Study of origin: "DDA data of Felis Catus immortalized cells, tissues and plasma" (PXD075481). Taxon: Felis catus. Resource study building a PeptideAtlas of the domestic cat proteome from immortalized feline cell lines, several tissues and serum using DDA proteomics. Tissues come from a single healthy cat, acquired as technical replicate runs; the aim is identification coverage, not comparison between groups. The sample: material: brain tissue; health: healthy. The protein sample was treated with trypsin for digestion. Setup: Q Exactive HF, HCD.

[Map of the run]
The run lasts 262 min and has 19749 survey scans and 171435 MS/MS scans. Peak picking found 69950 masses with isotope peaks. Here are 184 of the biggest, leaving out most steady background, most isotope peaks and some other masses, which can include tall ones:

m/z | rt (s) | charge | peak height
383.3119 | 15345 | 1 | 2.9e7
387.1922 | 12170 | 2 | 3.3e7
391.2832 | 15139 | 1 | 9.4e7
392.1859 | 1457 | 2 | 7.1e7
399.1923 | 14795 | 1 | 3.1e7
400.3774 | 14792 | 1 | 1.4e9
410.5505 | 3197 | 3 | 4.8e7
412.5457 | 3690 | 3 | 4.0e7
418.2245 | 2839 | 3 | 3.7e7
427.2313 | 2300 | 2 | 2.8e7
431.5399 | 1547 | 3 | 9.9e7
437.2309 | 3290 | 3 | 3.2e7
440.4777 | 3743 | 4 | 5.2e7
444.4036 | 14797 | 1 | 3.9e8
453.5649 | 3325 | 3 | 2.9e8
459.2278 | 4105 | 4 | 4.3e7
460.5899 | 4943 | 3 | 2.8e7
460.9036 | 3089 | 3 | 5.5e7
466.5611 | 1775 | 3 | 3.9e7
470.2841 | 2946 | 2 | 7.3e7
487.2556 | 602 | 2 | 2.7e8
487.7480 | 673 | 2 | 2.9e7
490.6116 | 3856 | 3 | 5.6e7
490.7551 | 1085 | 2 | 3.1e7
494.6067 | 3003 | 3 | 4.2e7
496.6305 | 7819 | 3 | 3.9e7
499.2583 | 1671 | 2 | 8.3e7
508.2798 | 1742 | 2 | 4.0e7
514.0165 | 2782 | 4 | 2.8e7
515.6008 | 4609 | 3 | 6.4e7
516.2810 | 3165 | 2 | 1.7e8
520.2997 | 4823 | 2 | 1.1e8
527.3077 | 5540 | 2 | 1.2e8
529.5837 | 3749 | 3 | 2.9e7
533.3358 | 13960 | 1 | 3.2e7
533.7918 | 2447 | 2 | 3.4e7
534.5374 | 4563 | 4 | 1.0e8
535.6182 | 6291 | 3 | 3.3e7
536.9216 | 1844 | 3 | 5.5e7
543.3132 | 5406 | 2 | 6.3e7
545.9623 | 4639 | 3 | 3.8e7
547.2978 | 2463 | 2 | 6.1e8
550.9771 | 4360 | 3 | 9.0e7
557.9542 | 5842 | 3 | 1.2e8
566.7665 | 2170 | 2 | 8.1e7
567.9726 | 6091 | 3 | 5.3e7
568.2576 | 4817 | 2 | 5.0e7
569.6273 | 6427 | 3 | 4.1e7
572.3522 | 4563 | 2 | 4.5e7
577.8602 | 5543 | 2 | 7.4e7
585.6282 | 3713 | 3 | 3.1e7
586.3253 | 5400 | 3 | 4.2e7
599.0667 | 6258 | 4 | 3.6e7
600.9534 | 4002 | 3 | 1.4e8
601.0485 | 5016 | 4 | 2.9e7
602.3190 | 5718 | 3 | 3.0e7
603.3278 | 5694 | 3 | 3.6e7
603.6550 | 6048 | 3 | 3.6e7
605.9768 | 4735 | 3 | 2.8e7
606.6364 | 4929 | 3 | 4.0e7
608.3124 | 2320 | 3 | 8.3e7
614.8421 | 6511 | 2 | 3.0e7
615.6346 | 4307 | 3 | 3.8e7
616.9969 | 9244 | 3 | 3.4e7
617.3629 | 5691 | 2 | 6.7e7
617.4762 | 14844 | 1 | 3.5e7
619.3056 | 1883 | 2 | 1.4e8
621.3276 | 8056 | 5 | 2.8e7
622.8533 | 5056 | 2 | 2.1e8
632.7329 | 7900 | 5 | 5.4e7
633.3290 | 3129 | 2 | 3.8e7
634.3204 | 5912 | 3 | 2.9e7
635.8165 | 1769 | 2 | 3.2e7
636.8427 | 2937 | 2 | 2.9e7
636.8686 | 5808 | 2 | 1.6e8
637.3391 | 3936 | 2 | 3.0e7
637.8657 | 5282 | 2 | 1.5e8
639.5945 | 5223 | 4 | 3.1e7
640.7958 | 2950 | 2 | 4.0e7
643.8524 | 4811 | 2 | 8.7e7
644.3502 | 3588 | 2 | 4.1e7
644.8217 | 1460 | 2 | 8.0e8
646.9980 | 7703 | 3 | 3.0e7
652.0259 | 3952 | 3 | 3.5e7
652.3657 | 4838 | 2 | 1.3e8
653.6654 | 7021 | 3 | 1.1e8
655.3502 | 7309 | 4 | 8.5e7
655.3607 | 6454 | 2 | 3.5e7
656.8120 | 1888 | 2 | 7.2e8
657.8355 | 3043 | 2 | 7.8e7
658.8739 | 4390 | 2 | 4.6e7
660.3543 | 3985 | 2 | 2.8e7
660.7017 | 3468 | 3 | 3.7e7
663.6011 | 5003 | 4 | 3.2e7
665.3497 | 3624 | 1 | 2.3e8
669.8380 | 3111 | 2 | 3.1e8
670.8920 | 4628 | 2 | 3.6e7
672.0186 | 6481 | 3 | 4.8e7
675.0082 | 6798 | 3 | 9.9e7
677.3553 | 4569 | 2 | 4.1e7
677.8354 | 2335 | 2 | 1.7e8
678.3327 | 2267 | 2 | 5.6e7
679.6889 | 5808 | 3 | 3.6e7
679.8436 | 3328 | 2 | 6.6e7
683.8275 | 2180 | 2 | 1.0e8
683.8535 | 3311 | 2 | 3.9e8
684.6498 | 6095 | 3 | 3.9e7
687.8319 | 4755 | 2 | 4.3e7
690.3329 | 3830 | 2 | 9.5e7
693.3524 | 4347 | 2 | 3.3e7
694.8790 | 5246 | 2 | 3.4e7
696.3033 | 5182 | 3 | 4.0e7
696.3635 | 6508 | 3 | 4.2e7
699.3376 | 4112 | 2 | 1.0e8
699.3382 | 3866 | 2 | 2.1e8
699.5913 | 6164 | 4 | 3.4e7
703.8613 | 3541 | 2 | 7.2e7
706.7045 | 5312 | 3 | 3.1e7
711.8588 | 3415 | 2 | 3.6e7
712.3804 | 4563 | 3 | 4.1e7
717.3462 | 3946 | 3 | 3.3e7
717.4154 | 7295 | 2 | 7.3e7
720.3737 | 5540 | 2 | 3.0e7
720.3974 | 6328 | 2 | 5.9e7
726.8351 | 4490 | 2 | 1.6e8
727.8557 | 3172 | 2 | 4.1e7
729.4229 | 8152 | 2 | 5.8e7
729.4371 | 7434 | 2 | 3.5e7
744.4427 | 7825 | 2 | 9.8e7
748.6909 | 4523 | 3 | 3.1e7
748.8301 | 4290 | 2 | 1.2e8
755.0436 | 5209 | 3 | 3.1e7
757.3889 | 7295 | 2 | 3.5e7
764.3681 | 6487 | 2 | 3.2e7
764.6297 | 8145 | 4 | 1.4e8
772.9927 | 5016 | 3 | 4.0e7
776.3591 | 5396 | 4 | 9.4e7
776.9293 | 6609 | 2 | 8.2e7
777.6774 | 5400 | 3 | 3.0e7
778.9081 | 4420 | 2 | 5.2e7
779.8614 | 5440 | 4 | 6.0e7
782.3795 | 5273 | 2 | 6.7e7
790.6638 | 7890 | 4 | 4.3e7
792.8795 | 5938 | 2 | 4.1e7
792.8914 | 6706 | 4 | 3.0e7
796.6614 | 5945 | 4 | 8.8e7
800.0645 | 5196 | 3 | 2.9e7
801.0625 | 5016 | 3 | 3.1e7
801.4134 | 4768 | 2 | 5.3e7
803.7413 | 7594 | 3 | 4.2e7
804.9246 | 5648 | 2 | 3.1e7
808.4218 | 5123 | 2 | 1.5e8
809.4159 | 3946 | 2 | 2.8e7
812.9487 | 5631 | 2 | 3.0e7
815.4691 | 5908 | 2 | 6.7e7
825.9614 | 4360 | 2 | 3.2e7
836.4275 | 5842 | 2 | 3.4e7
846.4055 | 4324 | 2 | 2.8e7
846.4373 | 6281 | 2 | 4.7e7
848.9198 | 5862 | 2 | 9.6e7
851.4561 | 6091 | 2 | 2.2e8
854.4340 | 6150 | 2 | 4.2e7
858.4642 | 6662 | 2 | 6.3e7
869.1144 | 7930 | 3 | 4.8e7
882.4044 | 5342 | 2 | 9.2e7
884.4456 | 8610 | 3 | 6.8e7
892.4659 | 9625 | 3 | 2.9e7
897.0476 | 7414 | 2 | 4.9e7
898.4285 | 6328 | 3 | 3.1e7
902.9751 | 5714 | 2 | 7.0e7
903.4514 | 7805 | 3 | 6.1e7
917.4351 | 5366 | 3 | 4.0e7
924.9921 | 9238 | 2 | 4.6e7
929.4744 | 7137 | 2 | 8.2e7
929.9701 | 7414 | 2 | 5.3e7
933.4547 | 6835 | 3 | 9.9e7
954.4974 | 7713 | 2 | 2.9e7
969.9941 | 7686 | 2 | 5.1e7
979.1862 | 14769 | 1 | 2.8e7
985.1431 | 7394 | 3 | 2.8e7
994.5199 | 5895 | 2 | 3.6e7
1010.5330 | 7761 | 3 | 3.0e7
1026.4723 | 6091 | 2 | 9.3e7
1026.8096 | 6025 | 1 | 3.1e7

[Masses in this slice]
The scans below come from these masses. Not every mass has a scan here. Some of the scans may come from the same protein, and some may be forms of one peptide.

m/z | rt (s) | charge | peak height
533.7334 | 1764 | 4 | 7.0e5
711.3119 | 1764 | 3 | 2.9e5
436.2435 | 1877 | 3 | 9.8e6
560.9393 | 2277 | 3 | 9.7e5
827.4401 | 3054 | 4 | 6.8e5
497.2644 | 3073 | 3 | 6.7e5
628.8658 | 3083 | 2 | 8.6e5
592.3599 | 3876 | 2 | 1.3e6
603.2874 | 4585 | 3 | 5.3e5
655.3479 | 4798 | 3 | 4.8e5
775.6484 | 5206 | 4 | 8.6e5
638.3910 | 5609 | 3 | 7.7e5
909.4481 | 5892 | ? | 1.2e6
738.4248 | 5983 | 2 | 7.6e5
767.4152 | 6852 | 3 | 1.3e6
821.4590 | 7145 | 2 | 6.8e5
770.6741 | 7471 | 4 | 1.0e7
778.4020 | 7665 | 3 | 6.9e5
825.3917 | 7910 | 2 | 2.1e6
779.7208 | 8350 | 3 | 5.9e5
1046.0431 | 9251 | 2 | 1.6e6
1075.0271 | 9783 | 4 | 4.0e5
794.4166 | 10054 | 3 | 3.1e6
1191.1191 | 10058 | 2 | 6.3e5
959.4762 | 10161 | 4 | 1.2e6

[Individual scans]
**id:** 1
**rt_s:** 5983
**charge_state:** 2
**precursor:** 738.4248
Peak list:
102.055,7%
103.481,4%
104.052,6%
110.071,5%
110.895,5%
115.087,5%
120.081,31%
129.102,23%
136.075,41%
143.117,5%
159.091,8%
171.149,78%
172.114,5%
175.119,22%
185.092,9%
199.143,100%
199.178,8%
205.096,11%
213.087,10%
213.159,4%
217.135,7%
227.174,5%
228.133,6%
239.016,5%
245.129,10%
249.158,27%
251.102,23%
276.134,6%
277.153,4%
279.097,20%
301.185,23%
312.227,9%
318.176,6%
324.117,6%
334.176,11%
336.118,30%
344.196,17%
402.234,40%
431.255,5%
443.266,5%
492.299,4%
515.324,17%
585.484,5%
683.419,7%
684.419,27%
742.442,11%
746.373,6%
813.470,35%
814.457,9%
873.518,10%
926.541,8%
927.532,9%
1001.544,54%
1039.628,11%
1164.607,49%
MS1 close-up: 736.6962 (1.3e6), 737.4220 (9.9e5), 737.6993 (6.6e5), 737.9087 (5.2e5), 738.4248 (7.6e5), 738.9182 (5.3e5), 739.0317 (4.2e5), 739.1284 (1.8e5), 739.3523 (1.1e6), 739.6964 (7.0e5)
Candidate sequences: {"VVIYGMANLLTGPK": "99%"}
Source protein: Enoyl reductase (ER) domain-containing protein (VAT1, A0ABI7WPM1)
Peak annotations: {"immonium M": 104.052, "y1-H2O": 129.102, "immonium Y": 136.075, "a2": 171.149, "b2": 199.143, "int(LL-CO)": 199.178, "int(VI)": 213.159, "int(LL)": 227.174, "int(NL)": 228.133, "int(IY-CO)": 249.158, "int(IY)": 277.153, "y3": 301.185, "b3": 312.227, "int(IYG)": 334.176, "y4": 402.234, "y5": 515.324, "y7": 742.442, "y10": 1001.544, "y11": 1164.607}

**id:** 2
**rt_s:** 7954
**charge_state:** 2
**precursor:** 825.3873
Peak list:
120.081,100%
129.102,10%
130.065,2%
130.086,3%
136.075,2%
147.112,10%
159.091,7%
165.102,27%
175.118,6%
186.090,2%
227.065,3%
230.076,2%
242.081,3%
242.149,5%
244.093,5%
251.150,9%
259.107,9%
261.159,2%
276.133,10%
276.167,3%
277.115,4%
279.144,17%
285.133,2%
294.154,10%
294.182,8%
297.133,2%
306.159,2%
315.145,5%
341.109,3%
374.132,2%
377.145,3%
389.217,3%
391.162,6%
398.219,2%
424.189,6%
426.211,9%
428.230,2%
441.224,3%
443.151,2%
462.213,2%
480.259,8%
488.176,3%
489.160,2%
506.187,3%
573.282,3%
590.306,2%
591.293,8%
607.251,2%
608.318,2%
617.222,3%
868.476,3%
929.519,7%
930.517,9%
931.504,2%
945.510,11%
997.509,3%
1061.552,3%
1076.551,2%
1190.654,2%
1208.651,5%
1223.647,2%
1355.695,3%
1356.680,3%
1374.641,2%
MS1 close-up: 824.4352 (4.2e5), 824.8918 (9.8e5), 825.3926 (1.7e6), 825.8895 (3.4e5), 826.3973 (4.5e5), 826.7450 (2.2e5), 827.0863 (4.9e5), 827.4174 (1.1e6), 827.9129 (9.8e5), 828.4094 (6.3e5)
Candidate sequences: {"FQDN(deam)FEFIQWFK": "98%"}
Source protein: Calponin-homology (CH) domain-containing protein (MAPRE3, A0ABI7XG98)
Peak annotations: {"immonium F": 120.081, "y1-H2O": 129.102, "y1-NH3": 130.086, "y1": 147.112, "immonium W": 159.091, "int(IQ)": 242.149, "int(QD)": 244.093, "b2-NH3": 259.107, "int(FI)": 261.159, "b2": 276.133, "y2": 294.182, "int(QW)": 315.145, "b3-NH3": 374.132, "int(FIQ)": 389.217, "b3": 391.162, "int(FEF)": 424.189, "int(IQW)": 428.230, "int(QWF)": 462.213, "y3": 480.259, "b4-H2O": 488.176, "b4-NH3": 489.160, "b4": 506.187, "y4-H2O": 590.306, "y4-NH3": 591.293, "y4": 608.318, "y6": 868.476, "y7": 997.509, "y10": 1374.641}

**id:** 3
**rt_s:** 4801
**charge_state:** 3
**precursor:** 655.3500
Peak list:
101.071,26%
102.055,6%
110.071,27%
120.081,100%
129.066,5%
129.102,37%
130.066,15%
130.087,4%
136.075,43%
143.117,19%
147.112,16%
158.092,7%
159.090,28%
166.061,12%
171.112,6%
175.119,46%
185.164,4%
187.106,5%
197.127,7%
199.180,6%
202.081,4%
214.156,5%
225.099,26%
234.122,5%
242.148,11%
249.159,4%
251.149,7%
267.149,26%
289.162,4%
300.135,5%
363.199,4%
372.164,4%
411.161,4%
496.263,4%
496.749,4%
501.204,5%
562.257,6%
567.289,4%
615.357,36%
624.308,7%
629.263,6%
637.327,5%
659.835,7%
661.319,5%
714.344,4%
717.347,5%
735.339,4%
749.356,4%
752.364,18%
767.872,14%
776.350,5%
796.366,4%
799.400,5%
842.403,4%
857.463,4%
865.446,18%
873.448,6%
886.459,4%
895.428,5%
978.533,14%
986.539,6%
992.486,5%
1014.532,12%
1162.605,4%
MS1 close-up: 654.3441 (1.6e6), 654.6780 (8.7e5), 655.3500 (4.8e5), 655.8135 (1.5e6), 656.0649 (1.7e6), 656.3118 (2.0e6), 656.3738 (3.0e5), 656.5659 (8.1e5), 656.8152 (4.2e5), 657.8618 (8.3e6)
Candidate sequences: {"KLFNGQQGIIIQNFSTR": "90%"}
Source protein: Neuronal growth regulator 1 (NEGR1, A0ABI7Y735)
Peak annotations: {"immonium Q": 101.071, "immonium F": 120.081, "y1-NH3": 158.092, "y1": 175.119, "y3": 363.199, "y5": 624.308, "y6-NH3": 735.339, "y6": 752.364, "b7-NH3": 799.400, "y7": 865.446, "b8": 873.448, "y8": 978.533, "b9": 986.539}

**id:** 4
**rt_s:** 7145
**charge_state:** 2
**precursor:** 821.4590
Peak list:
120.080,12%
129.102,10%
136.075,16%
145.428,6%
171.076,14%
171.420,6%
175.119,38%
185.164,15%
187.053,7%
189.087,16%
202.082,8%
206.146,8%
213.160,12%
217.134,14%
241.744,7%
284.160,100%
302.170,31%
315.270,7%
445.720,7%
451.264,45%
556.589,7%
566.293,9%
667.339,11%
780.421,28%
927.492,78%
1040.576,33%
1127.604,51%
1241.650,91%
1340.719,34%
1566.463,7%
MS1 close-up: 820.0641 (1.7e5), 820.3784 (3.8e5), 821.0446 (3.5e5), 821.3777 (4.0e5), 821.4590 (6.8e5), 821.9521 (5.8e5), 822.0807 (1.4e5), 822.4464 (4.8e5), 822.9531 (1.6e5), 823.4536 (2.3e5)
Candidate sequences: {"STLVNSLFLTDLYR": "90%"}
Source protein: Septin 4 (A0ABI7ZRM9)
Peak annotations: {"immonium F": 120.080, "immonium Y": 136.075, "b2-H2O": 171.076, "y1": 175.119, "int(LV-CO)": 185.164, "b2": 189.087, "int(NS)": 202.082, "int(LV)": 213.160, "b3-H2O": 284.160, "b3": 302.170, "y3": 451.264, "y4": 566.293, "y5": 667.339, "y6": 780.421, "y7": 927.492, "y8": 1040.576, "y9": 1127.604, "y10": 1241.650, "y11": 1340.719}

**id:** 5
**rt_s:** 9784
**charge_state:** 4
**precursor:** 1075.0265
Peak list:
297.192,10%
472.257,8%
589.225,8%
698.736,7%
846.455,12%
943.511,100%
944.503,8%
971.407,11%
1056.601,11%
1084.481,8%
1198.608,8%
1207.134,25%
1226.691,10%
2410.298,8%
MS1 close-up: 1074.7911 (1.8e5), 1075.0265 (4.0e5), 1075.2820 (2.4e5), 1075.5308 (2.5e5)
Candidate sequences: {"FSAGDLLQIVNQDDANWWQAC(cam)HVEGGSAGLIPSQLLEEK as its M+1 isotope": "45%", "FSAGDLLQIVNQDDAN(deam)WWQAC(cam)HVEGGSAGLIPSQLLEEK": "5%", "FSAGDLLQIVN(deam)QDDANWWQAC(cam)HVEGGSAGLIPSQLLEEK": "5%"}
Source protein: Membrane palmitoylated protein 2 (MPP2, A0ABI7ZK92), if the peptide is right
Peak annotations for the leading candidate: {"y8^2": 472.257, "y7": 846.455, "y8": 943.511, "y9": 1056.601, "y11": 1226.691}

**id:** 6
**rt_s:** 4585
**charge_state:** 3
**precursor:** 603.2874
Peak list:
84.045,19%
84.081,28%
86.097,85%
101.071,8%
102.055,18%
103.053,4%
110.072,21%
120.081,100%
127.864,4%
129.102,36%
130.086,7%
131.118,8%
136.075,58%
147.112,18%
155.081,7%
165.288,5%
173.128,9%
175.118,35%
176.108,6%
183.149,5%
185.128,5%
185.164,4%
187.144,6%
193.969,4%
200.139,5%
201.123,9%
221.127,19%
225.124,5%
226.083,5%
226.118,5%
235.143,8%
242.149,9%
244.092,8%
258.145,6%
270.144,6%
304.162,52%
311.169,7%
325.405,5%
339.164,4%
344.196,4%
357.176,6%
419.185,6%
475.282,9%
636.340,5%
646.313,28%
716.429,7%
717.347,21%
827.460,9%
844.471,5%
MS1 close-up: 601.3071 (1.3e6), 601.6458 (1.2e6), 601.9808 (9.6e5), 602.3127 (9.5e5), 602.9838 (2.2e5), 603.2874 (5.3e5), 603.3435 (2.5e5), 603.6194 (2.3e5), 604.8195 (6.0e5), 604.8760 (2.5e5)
Candidate sequences: {"ENLSTVEGNFANIDER": "90%"}
Source protein: Dynactin subunit 2 (DCTN2, A0ABI7YXV2)
Peak annotations: {"immonium E-H2O": 84.045, "immonium L/I": 86.097, "a1": 102.055, "immonium F": 120.081, "int(LS-CO)": 173.128, "y1": 175.118, "int(LS)": 201.123, "b2-H2O": 226.083, "b2": 244.092, "y2": 304.162, "b3-H2O": 339.164, "b3": 357.176, "y3": 419.185, "y5": 646.313, "y6": 717.347}

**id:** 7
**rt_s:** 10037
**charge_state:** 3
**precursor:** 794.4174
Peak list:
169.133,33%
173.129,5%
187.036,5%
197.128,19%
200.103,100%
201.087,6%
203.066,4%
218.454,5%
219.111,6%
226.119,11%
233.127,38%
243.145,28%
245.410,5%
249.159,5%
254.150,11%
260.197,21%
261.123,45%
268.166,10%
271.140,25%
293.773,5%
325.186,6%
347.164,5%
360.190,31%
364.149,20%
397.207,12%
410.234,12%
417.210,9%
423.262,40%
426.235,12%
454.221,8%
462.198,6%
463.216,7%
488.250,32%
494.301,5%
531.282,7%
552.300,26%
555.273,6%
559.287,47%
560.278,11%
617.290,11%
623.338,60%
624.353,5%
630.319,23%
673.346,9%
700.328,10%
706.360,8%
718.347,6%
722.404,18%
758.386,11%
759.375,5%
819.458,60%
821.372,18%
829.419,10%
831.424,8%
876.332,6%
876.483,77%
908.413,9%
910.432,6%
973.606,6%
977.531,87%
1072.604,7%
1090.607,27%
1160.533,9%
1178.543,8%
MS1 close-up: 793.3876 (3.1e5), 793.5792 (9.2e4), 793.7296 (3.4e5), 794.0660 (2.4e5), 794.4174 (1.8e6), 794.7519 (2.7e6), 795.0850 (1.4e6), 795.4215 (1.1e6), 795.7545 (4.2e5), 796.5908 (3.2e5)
Candidate sequences: {"AGAAPYVQAFDSLLTGPVAEYLK": "99%"}
Source protein: Adenylyl cyclase-associated protein (CAP1, A0ABI8AJ08)
Peak annotations: {"int(PV-CO)": 169.133, "int(PV)": 197.128, "b3": 200.103, "int(AE)": 201.087, "int(DS)": 203.066, "int(AF)": 219.111, "int(PY-CO)": 233.127, "a4": 243.145, "int(GPV)": 254.150, "y2": 260.197, "int(PY)": 261.123, "int(PVA)": 268.166, "b4": 271.140, "int(GPVA)": 325.186, "int(PYV)": 360.190, "int(AEY)": 364.149, "int(PVAE)": 397.207, "y7^2": 410.234, "y3": 423.262, "int(QAFD)": 462.198, "int(FDSL)": 463.216, "int(PYVQ)": 488.250, "y4": 552.300, "int(PYVQA)": 559.287, "y5": 623.338, "b7": 630.319, "y6": 722.404, "b8": 758.386, "y7": 819.458, "b9": 829.419, "y8": 876.483, "y9": 977.531, "y10-H2O": 1072.604, "y10": 1090.607, "b12-H2O": 1160.533, "b12": 1178.543}

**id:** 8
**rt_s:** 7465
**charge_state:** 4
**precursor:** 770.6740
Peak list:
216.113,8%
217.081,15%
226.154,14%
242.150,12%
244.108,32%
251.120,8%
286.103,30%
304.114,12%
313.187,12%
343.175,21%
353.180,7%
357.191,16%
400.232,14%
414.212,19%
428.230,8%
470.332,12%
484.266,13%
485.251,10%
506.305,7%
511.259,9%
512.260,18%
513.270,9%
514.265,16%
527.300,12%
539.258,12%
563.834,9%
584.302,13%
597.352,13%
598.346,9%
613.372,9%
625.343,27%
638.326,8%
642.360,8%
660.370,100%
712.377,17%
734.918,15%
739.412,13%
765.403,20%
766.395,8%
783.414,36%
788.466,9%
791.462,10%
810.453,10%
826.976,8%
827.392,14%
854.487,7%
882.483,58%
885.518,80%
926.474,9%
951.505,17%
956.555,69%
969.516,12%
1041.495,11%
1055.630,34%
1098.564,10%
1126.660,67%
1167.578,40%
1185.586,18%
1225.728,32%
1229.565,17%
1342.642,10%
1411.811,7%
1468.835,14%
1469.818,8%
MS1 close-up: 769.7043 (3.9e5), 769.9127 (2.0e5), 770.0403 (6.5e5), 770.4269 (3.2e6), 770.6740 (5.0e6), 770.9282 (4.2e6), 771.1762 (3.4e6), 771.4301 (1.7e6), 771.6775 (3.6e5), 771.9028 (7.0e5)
Candidate sequences: {"LFNHLSAVSESIQALGWVAVAPKPGPYVK as its M+1 isotope": "95%", "LFNHLSAVSESIQ(deam)ALGWVAVAPKPGPYVK": "5%"}
Source protein: Adenylyl cyclase-associated protein (CAP1, A0ABI8AJ08)
Peak annotations for the leading candidate: {"int(GW-CO)": 216.113, "int(SE)": 217.081, "int(PK)": 226.154, "int(IQ)": 242.150, "int(GW)": 244.108, "int(SES-H2O)": 286.103, "int(SES)": 304.114, "int(IQA)": 313.187, "int(GWV)": 343.175, "b3-H2O": 357.191, "int(GWVA)": 414.212, "int(ALGW)": 428.230, "a4": 484.266, "b4": 512.260, "int(PGPYV)": 514.265, "y11^2": 563.834, "a5": 597.352, "y12^2": 613.372, "b5": 625.343, "y6": 660.370, "b6": 712.377, "y14^2": 734.918, "b7-H2O": 765.403, "b7-NH3": 766.395, "b7": 783.414, "y7": 788.466, "y15^2": 791.462, "y16^2": 826.976, "a8": 854.487, "b8": 882.483, "y8": 885.518, "b9-H2O": 951.505, "y9": 956.555, "b9": 969.516, "y10": 1055.630, "b10": 1098.564, "y11": 1126.660, "b11-H2O": 1167.578, "b11": 1185.586, "y12": 1225.728, "y13": 1411.811, "y14": 1468.835}

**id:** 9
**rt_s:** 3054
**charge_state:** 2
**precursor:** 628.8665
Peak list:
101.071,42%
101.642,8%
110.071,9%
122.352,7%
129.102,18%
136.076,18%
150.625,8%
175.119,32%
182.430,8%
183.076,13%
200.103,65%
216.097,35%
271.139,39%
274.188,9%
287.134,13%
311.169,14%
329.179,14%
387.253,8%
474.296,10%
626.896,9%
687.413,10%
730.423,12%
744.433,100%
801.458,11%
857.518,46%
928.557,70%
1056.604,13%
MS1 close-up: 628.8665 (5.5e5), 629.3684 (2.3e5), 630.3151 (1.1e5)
Candidate sequences: {"LSQALGNVTVVR": "99%"}
Source protein: ATP-dependent (S)-NAD(P)H-hydrate dehydratase (CARKD, A0ABI7WHA6)
Peak annotations: {"immonium Q": 101.071, "y1": 175.119, "int(QA)": 200.103, "int(SQ)": 216.097, "int(GNV)": 271.139, "y2": 274.188, "int(SQA)": 287.134, "b3-H2O": 311.169, "b3": 329.179, "y4": 474.296, "y6": 687.413, "y7": 744.433, "y8": 857.518, "y9": 928.557, "y10": 1056.604}

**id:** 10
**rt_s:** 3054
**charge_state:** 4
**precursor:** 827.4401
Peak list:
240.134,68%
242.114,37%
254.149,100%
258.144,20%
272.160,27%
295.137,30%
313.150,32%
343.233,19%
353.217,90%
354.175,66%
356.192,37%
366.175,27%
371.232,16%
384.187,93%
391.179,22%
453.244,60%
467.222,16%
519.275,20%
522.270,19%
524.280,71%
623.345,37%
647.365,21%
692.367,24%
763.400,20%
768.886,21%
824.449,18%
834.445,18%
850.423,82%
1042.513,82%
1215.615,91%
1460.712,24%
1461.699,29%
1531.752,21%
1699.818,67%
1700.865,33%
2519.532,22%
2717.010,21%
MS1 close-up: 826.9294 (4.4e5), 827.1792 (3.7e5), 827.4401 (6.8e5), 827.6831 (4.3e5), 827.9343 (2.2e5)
Candidate sequences: {"LASVPAGGAVAVSAAPGSAAPAAGSTPAAAEEKKDEK as its M+2 isotope": "90%"}
Source protein: Large ribosomal subunit protein P2 (RPLP2, A0ABI7W5G5)
Peak annotations: {"int(AAP)": 240.134, "int(PGS)": 242.114, "b3-H2O": 254.149, "y2-H2O": 258.144, "b3": 272.160, "int(APGS)": 313.150, "a4": 343.233, "b4-H2O": 353.217, "int(PAGGA)": 354.175, "b4": 371.232, "int(PGSAA)": 384.187, "y3": 391.179, "int(PAGGAV)": 453.244, "y4": 519.275, "y5": 647.365, "y17^2": 850.423, "y11": 1215.615, "y14": 1460.712, "y15": 1531.752, "y17": 1699.818}

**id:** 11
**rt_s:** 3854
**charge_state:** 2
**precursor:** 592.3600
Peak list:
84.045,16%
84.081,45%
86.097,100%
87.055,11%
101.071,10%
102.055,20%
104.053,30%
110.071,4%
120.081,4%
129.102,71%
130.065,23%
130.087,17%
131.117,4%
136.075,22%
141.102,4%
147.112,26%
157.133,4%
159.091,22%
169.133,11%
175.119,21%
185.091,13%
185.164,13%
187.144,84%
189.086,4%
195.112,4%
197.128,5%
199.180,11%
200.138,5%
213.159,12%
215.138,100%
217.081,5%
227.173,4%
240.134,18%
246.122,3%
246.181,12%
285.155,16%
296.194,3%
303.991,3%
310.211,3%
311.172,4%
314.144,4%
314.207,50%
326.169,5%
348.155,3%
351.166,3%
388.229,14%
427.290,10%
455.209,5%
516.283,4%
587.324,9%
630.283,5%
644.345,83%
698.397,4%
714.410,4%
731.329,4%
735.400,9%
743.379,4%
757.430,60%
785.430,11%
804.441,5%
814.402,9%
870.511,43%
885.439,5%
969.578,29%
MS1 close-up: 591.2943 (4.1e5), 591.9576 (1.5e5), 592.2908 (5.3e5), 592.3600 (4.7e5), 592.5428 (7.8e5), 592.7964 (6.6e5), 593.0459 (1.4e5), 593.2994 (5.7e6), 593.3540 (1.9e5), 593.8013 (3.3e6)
Candidate sequences: {"TLVLIGAQGVGR": "99%"}
Source protein: Membrane palmitoylated protein 2 (MPP2, A0ABI7ZK92)
Peak annotations: {"immonium Q-NH3": 84.045, "immonium L/I": 86.097, "immonium Q": 101.071, "y1": 175.119, "int(LV-CO)": 185.164, "a2": 187.144, "b2-H2O": 197.128, "int(LI-CO)": 199.180, "int(LV)": 213.159, "b2": 215.138, "int(LI)": 227.173, "int(QGV)": 285.155, "b3-H2O": 296.194, "int(GAQG)": 314.144, "b3": 314.207, "y4": 388.229, "b4": 427.290, "y5": 516.283, "y6": 587.324, "y7": 644.345, "y8": 757.430, "y9": 870.511, "y10": 969.578}

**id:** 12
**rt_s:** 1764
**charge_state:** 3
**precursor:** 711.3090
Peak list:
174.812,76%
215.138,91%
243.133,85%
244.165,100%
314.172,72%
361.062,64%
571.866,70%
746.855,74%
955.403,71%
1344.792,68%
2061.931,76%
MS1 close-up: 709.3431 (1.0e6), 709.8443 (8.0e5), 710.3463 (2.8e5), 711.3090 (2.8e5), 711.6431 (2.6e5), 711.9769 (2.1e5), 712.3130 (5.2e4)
Candidate sequences: {"LEAVSHASDMHC(cam)GYGDSAPK": "60%"}
Source protein: Adenylyl cyclase-associated protein (CAP1, A0ABI8AJ08), if the peptide is right
Peak annotations: {"a2": 215.138, "b2": 243.133, "y2": 244.165, "b3": 314.172}

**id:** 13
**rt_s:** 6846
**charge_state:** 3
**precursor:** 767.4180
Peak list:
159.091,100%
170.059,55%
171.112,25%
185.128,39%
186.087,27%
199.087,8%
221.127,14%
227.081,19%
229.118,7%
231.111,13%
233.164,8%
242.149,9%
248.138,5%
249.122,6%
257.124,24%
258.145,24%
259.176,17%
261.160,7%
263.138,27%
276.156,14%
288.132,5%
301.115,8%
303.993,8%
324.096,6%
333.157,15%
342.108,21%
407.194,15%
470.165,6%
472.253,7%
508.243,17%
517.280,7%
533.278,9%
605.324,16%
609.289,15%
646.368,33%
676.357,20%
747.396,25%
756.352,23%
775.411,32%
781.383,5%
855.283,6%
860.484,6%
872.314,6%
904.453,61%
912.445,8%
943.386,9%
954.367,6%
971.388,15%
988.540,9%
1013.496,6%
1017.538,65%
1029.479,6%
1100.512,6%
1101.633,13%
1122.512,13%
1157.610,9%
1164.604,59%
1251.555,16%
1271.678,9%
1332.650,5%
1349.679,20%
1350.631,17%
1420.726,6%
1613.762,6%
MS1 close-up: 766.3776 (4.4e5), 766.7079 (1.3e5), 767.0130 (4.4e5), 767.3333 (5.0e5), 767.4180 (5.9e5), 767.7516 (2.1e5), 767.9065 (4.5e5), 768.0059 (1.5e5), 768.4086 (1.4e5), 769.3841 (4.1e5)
Candidate sequences: {"VAFTGSTEVGHLIQIAAGSSNLK": "90%"}
Source protein: Aldehyde dehydrogenase domain-containing protein (ALDH2, A0ABI8ADG5)
Peak annotations: {"b2": 171.112, "y6": 605.324, "y7": 676.357, "y8": 747.396, "y9": 860.484, "y10": 988.540, "y11": 1101.633}
Further peaks fit a co-eluting peptide: LAGQFLEELRNPF (2+, m/z 767.40): b2 185.128, b3 242.149, y2 263.138, b5 517.280, y4 533.278, y5 646.368, y6 775.411, y7 904.453, y8 1017.538, y9 1164.604, b11 1271.678, y11 1349.679, y12 1420.726

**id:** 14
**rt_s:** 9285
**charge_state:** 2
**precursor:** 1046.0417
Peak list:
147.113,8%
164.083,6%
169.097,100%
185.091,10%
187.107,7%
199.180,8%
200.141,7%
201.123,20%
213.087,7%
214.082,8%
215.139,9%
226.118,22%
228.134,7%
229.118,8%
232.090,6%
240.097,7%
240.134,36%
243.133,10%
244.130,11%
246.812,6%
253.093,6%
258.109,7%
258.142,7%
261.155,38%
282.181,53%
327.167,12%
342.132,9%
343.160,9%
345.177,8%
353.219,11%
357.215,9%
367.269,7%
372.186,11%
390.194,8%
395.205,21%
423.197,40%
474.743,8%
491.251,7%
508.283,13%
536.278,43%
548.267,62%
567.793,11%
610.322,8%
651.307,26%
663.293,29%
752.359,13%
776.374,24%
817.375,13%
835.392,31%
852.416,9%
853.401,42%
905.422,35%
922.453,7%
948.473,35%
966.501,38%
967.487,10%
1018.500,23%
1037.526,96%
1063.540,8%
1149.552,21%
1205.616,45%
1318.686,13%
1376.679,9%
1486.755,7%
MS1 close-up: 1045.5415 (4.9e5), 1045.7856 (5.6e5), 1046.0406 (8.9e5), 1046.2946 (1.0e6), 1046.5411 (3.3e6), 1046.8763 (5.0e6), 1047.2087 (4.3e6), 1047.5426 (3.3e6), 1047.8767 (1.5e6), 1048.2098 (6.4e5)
Candidate sequences: {"VASVLEKLKEDC(cam)NNTENK": "40%"}
Source protein: SH3 domain binding protein 4 (SH3BP4, A0ABI7Z5B1), if the peptide is right
Peak annotations: {"y1": 147.113, "b3-H2O": 240.134, "y2-NH3": 244.130, "b3": 258.142, "y2": 261.155, "b4": 357.215, "y3-H2O": 372.186, "y3": 390.194, "y4": 491.251, "prec-NH3^2": 1037.526, "b13": 1486.755}

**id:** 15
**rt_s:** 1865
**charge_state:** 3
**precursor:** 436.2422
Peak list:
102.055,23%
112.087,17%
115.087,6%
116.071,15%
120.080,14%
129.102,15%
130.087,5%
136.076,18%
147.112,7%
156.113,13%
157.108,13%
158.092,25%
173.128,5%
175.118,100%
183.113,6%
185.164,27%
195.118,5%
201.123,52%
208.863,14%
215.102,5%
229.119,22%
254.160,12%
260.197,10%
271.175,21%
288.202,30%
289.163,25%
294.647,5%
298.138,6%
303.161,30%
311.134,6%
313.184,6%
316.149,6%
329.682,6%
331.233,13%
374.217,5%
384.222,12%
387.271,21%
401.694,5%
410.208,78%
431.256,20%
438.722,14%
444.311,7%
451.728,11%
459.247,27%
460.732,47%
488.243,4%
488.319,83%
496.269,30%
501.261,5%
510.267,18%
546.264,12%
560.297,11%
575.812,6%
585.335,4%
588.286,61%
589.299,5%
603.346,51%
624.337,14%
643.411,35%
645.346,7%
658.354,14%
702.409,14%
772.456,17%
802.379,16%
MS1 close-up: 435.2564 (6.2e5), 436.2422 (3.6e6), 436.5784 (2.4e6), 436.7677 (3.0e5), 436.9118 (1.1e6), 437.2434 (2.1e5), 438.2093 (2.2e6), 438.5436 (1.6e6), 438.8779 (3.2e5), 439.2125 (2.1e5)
Candidate sequences: {"RRYEVDTVLR": "99%"}
Source protein: Brevican core protein (BCAN, A0ABI7WQN2)
Peak annotations: {"immonium E": 102.055, "immonium R-NH3": 112.087, "immonium Y": 136.076, "b2^2": 157.108, "y1-NH3": 158.092, "int(TV-CO)": 173.128, "y1": 175.118, "int(TV-H2O)": 183.113, "int(TV)": 201.123, "int(VD)": 215.102, "int(EV)": 229.119, "y2-NH3": 271.175, "y2": 288.202, "b4-NH3^2": 294.647, "int(VDT-H2O)": 298.138, "b4^2": 303.161, "int(VDT)": 316.149, "y3": 387.271, "b6-NH3^2": 401.694, "b6^2": 410.208, "b7-H2O^2": 451.728, "b3-NH3": 459.247, "b7^2": 460.732, "y4": 488.319, "b8-H2O^2": 501.261, "b8^2": 510.267, "y9^2": 575.812, "y5-H2O": 585.335, "b4-NH3": 588.286, "y5": 603.346, "y6": 702.409, "b6-NH3": 802.379}

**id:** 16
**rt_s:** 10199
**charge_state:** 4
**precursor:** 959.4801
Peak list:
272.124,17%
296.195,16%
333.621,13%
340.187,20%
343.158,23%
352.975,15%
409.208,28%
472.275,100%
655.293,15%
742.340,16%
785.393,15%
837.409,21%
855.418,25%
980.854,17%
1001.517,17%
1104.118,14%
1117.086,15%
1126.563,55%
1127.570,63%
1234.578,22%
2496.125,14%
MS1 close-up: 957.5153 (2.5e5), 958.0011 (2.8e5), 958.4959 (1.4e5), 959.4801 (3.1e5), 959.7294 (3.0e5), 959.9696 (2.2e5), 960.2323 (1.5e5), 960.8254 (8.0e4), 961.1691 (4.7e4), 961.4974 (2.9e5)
Candidate sequences: {"ELQQENIINFFEDNFVPEISVTTPSQNEVPEVK as its M+1 isotope": "45%", "ELQQENIIN(deam)FFEDNFVPEISVTTPSQNEVPEVK": "5%"}
Source protein: Amphiphysin (AMPH, A0ABI7X3D8), if the peptide is right
Peak annotations for the leading candidate: {"int(PEI)": 340.187, "y4": 472.275, "b6": 742.340, "b7-H2O": 837.409, "b7": 855.418, "y10": 1126.563, "y10+i": 1127.570}

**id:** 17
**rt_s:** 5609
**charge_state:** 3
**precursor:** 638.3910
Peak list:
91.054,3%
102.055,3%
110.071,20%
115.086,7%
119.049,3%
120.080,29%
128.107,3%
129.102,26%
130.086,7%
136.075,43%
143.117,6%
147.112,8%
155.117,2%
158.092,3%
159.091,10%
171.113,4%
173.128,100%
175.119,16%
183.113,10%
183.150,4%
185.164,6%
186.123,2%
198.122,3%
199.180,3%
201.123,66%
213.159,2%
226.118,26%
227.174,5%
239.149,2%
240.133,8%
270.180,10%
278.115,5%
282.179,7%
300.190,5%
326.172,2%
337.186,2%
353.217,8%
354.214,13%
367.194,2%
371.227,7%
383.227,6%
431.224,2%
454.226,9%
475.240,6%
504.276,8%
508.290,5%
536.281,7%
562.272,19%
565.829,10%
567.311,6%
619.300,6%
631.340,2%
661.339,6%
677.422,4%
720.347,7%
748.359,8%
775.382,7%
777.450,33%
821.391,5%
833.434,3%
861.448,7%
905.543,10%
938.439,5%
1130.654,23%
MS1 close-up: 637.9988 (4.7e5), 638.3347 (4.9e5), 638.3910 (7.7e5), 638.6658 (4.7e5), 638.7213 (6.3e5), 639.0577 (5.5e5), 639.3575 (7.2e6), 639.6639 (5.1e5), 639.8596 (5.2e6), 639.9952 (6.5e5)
Candidate sequences: {"SLVTVLGIPQKPIISGYK": "99%"}
Source protein: Ig-like domain-containing protein (CADM3, A0ABI7XJQ6)
Peak annotations: {"y1-H2O": 129.102, "y1-NH3": 130.086, "immonium Y": 136.075, "int(LG-CO)": 143.117, "y1": 147.112, "int(LG)": 171.113, "a2": 173.128, "b2-H2O": 183.113, "int(LV-CO)": 185.164, "int(PQ-CO)": 198.122, "int(II-CO)": 199.180, "b2": 201.123, "int(LV)": 213.159, "int(PQ)": 226.118, "int(II)": 227.174, "int(VLG)": 270.180, "b3-H2O": 282.179, "b3": 300.190, "int(PQK)": 354.214, "y3": 367.194, "int(TVLG)": 371.227, "b4-H2O": 383.227, "y4": 454.226, "y10^2": 565.829, "y5": 567.311, "int(PIISGY)": 631.340, "y7": 777.450, "y8": 905.543, "y10": 1130.654}
Further peaks fit a co-eluting peptide: LDGLHPDLIYNVSWNR (3+, m/z 638.00): y1 175.119, y3 475.240, b5 536.281, y4 562.272, y5 661.339, b7 748.359, y6 775.382, b8 861.448, y7 938.439

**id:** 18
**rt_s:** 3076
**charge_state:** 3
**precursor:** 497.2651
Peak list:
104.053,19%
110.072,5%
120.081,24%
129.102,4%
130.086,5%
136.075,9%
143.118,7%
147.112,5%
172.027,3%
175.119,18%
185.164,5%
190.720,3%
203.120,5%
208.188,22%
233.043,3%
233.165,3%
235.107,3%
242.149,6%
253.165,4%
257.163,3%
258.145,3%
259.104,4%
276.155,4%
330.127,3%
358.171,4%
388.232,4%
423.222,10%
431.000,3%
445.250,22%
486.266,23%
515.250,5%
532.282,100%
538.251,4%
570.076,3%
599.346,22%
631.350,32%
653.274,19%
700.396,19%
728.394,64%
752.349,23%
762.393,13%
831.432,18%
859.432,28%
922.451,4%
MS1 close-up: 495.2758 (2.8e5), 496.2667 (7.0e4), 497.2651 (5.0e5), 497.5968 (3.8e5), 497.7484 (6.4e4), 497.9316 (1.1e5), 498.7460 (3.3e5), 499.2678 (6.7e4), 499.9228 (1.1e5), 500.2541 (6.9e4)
Candidate sequences: {"LRSELEMVSGNVR": "99%"}
Source protein: Target of myb1 membrane trafficking protein (TOM1, A0ABI7Z3R3)
Peak annotations: {"immonium M": 104.053, "y1": 175.119, "b2-NH3": 253.165, "y2-NH3": 257.163, "int(SGN)": 259.104, "int(VSGN)": 358.171, "y3": 388.232, "y4": 445.250, "b4": 486.266, "y5": 532.282, "b5": 599.346, "y6": 631.350, "a6": 700.396, "b6": 728.394, "y7": 762.393, "a7": 831.432, "b7": 859.432}
Further peaks fit a co-eluting peptide: AGLVDDFEK (2+, m/z 497.24): y1 147.112, b3 242.149, y2 276.155, y3 423.222, y4 538.251, y5 653.274, y6 752.349, y8 922.451

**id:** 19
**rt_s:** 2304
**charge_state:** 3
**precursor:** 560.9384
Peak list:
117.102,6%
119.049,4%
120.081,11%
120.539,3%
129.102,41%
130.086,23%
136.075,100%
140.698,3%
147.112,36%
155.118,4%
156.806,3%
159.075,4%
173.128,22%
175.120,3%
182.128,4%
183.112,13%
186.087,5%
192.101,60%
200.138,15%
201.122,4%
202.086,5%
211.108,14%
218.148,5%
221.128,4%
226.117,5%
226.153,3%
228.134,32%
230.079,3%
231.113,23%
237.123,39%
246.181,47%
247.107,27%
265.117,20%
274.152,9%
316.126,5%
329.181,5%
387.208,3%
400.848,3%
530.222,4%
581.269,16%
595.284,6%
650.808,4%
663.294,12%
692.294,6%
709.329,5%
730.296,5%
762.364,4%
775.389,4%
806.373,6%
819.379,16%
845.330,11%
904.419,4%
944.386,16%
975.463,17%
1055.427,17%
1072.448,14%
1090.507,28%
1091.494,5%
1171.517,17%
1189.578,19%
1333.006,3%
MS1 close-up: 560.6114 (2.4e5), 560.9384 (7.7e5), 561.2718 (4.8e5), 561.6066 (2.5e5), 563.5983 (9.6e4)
Candidate sequences: {"YTVQVDAEEREDVK": "99%"}
Source protein: ATP synthase subunit d, mitochondrial (ATP5PD, A0ABI8AKQ6)
Peak annotations: {"y1-H2O": 129.102, "y1-NH3": 130.086, "immonium Y": 136.075, "y1": 147.112, "int(TV-CO)": 173.128, "int(TV-H2O)": 183.112, "int(VQ-CO)": 200.138, "int(TV)": 201.122, "int(VQ)": 228.134, "a2": 237.123, "y2": 246.181, "b2-H2O": 247.107, "b2": 265.117, "int(TVQ)": 329.181, "int(ERED)": 530.222, "y10^2": 595.284, "y11-NH3^2": 650.808, "y6": 775.389, "y7": 904.419, "y8": 975.463, "y9": 1090.507, "y10": 1189.578}

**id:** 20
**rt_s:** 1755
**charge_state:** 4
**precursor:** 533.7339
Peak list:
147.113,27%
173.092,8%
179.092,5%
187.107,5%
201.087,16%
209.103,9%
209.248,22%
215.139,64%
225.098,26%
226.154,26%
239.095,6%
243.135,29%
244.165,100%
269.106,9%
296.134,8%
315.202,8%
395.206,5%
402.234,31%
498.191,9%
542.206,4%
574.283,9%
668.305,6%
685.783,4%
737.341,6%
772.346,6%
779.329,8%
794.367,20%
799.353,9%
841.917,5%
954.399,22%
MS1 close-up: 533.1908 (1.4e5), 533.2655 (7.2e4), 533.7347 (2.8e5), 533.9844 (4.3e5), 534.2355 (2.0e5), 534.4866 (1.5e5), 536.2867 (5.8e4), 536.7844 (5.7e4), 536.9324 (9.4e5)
Candidate sequences: {"LEAVSHASDMHC(cam)GYGDSAPK": "90%"}
Source protein: Adenylyl cyclase-associated protein (CAP1, A0ABI8AJ08)
Peak annotations: {"y1": 147.113, "int(EA-CO)": 173.092, "int(VS)": 187.107, "int(EA)": 201.087, "int(HA)": 209.103, "a2": 215.139, "int(SH)": 225.098, "y2-H2O": 226.154, "b2": 243.135, "y2": 244.165, "int(MH)": 269.106, "int(SHA)": 296.134, "y3": 315.202, "int(AVSH)": 395.206, "y4": 402.234, "y6": 574.283, "y7": 737.341, "y8": 794.367, "y9": 954.399}

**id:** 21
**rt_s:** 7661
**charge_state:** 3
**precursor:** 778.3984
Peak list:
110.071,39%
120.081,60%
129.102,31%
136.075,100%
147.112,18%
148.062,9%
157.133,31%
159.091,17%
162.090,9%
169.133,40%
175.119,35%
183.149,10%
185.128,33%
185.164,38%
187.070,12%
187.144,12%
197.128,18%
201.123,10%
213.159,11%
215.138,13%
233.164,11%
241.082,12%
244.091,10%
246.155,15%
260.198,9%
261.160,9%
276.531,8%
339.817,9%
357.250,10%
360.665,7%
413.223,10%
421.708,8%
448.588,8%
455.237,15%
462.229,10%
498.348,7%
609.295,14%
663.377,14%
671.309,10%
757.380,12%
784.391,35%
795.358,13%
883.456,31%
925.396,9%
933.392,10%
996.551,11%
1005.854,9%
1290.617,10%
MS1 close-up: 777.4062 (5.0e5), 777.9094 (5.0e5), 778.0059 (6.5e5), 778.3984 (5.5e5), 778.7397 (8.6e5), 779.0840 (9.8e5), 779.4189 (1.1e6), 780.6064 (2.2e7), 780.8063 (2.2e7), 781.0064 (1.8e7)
Candidate sequences: {"VIPVLEDNYMYLVIEEHTR": "90%"}
Source protein: Metallo-beta-lactamase domain-containing protein (HAGHL, A0ABI7WLM9)
Peak annotations: {"immonium H": 110.071, "immonium Y": 136.075, "y1": 175.119, "a2": 185.164, "b2": 213.159, "y3": 413.223, "y5": 671.309, "y6": 784.391, "y7": 883.456, "y8": 996.551}
Further peaks fit a co-eluting peptide: AFVHWYVGEGMEEGEFSEAR (3+, m/z 777.35): y2 246.155, b4 455.237, y4 462.229, y5 609.295, y7 795.358

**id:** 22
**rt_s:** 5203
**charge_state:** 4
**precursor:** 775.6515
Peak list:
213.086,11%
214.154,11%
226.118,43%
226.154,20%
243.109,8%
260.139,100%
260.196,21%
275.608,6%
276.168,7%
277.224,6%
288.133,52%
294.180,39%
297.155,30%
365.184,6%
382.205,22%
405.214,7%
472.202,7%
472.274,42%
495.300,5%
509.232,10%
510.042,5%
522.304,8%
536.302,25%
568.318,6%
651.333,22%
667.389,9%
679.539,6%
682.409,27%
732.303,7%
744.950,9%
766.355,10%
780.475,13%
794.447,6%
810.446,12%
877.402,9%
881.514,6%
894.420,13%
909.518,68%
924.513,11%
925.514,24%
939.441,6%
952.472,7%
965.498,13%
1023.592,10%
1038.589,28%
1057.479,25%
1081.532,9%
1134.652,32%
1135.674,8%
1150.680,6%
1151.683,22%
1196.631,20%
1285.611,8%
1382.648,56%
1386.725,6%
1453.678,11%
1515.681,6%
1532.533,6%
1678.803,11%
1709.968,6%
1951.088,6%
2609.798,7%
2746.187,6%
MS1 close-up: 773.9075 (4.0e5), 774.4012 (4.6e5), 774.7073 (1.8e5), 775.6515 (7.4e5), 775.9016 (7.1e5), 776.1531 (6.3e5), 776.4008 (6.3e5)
Candidate sequences: {"TWVSRPQVLEPKPQAPDLYQDDLEFK": "99%"}
Source protein: Septin 4 (A0ABI7ZRM9)
Peak annotations: {"int(PD)": 213.086, "int(PQ)": 226.118, "int(PK)": 226.154, "a2": 260.139, "y2-H2O": 276.168, "b2": 288.133, "y2": 294.180, "int(PQA)": 297.155, "y3-H2O": 405.214, "int(QDDL)": 472.202, "int(PQAPD)": 509.232, "int(PKPQA)": 522.304, "y4": 536.302, "y5": 651.333, "y6": 766.355, "y7-NH3": 877.402, "y7": 894.420, "y16^2": 952.472, "b17^2": 965.498, "y8": 1057.479, "b10": 1196.631, "y10": 1285.611, "y11": 1382.648, "y12": 1453.678, "y14": 1678.803}

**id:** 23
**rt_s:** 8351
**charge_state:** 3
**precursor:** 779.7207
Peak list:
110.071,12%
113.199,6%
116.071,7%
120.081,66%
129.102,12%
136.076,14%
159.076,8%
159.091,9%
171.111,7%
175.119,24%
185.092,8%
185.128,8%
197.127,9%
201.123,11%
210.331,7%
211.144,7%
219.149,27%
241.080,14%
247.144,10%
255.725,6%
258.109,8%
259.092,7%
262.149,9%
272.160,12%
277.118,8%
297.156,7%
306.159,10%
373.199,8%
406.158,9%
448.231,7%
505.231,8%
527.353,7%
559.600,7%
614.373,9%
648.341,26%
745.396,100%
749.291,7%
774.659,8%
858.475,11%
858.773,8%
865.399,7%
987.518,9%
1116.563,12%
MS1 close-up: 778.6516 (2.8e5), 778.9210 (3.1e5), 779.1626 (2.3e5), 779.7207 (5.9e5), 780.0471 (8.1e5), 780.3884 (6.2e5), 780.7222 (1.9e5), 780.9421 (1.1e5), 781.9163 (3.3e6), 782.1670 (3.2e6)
Candidate sequences: {"VFEEFNVDLQEELPSLWSR": "99%"}
Source protein: Amphiphysin (AMPH, A0ABI7X3D8)
Peak annotations: {"immonium F": 120.081, "immonium W": 159.091, "y1": 175.119, "int(PS)": 185.092, "int(SL)": 201.123, "int(LP)": 211.144, "a2": 219.149, "int(EE-H2O)": 241.080, "b2": 247.144, "int(QE)": 258.109, "int(EE)": 259.092, "y2": 262.149, "y4-H2O^2": 272.160, "int(FE)": 277.118, "y6^2": 373.199, "int(FEE)": 406.158, "y3": 448.231, "b4": 505.231, "y5": 648.341, "y6": 745.396, "y7": 858.475, "b7": 865.399, "y8": 987.518, "y9": 1116.563}

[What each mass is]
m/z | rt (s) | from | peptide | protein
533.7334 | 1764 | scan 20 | LEAVSHASDMHC(cam)GYGDSAPK | CAP1
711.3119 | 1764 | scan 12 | LEAVSHASDMHC(cam)GYGDSAPK (uncertain) | CAP1, if the peptide is right
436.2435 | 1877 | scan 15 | RRYEVDTVLR | BCAN
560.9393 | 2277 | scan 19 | YTVQVDAEEREDVK | ATP5PD
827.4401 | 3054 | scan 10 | LASVPAGGAVAVSAAPGSAAPAAGSTPAAAEEKKDEK as its M+2 isotope | RPLP2
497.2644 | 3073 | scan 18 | LRSELEMVSGNVR | TOM1
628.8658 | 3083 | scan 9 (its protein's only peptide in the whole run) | LSQALGNVTVVR | CARKD (rests on one peptide)
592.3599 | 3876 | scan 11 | TLVLIGAQGVGR | MPP2
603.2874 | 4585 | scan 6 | ENLSTVEGNFANIDER | DCTN2
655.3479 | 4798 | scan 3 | KLFNGQQGIIIQNFSTR | NEGR1
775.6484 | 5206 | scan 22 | TWVSRPQVLEPKPQAPDLYQDDLEFK | Septin 4 (A0ABI7ZRM9)
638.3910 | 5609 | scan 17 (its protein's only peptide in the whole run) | SLVTVLGIPQKPIISGYK | CADM3 (rests on one peptide)
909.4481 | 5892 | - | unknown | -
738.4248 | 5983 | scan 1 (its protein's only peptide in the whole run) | VVIYGMANLLTGPK | VAT1 (rests on one peptide)
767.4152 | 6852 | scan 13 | VAFTGSTEVGHLIQIAAGSSNLK | ALDH2
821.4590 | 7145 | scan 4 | STLVNSLFLTDLYR | Septin 4 (A0ABI7ZRM9)
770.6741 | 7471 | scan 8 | LFNHLSAVSESIQALGWVAVAPKPGPYVK as its M+1 isotope | CAP1
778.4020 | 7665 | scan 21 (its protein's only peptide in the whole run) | VIPVLEDNYMYLVIEEHTR | HAGHL (rests on one peptide)
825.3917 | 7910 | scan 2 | FQDN(deam)FEFIQWFK | MAPRE3
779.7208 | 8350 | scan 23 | VFEEFNVDLQEELPSLWSR | AMPH
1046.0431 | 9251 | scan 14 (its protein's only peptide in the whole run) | VASVLEKLKEDC(cam)NNTENK (only a guess) | SH3BP4, if the peptide is right (rests on one peptide)
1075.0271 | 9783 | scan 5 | FSAGDLLQIVNQDDANWWQAC(cam)HVEGGSAGLIPSQLLEEK as its M+1 isotope (only a guess) | MPP2, if the peptide is right
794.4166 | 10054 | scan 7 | AGAAPYVQAFDSLLTGPVAEYLK | CAP1
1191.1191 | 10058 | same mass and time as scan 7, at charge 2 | AGAAPYVQAFDSLLTGPVAEYLK | CAP1
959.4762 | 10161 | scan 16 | ELQQENIINFFEDNFVPEISVTTPSQNEVPEVK as its M+1 isotope (only a guess) | AMPH, if the peptide is right

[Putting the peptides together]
- Scans 4 and 22: 2 peptides of Septin 4 (A0ABI7ZRM9). These scans cover residues 613-638 and 717-730 of its 1037 residues.
- Scans 7, 8 and 20: 3 peptides of Adenylyl cyclase-associated protein (CAP1, A0ABI8AJ08). These scans cover residues 22-64 and 131-159 of its 479 residues. Scan 12 may belong here too.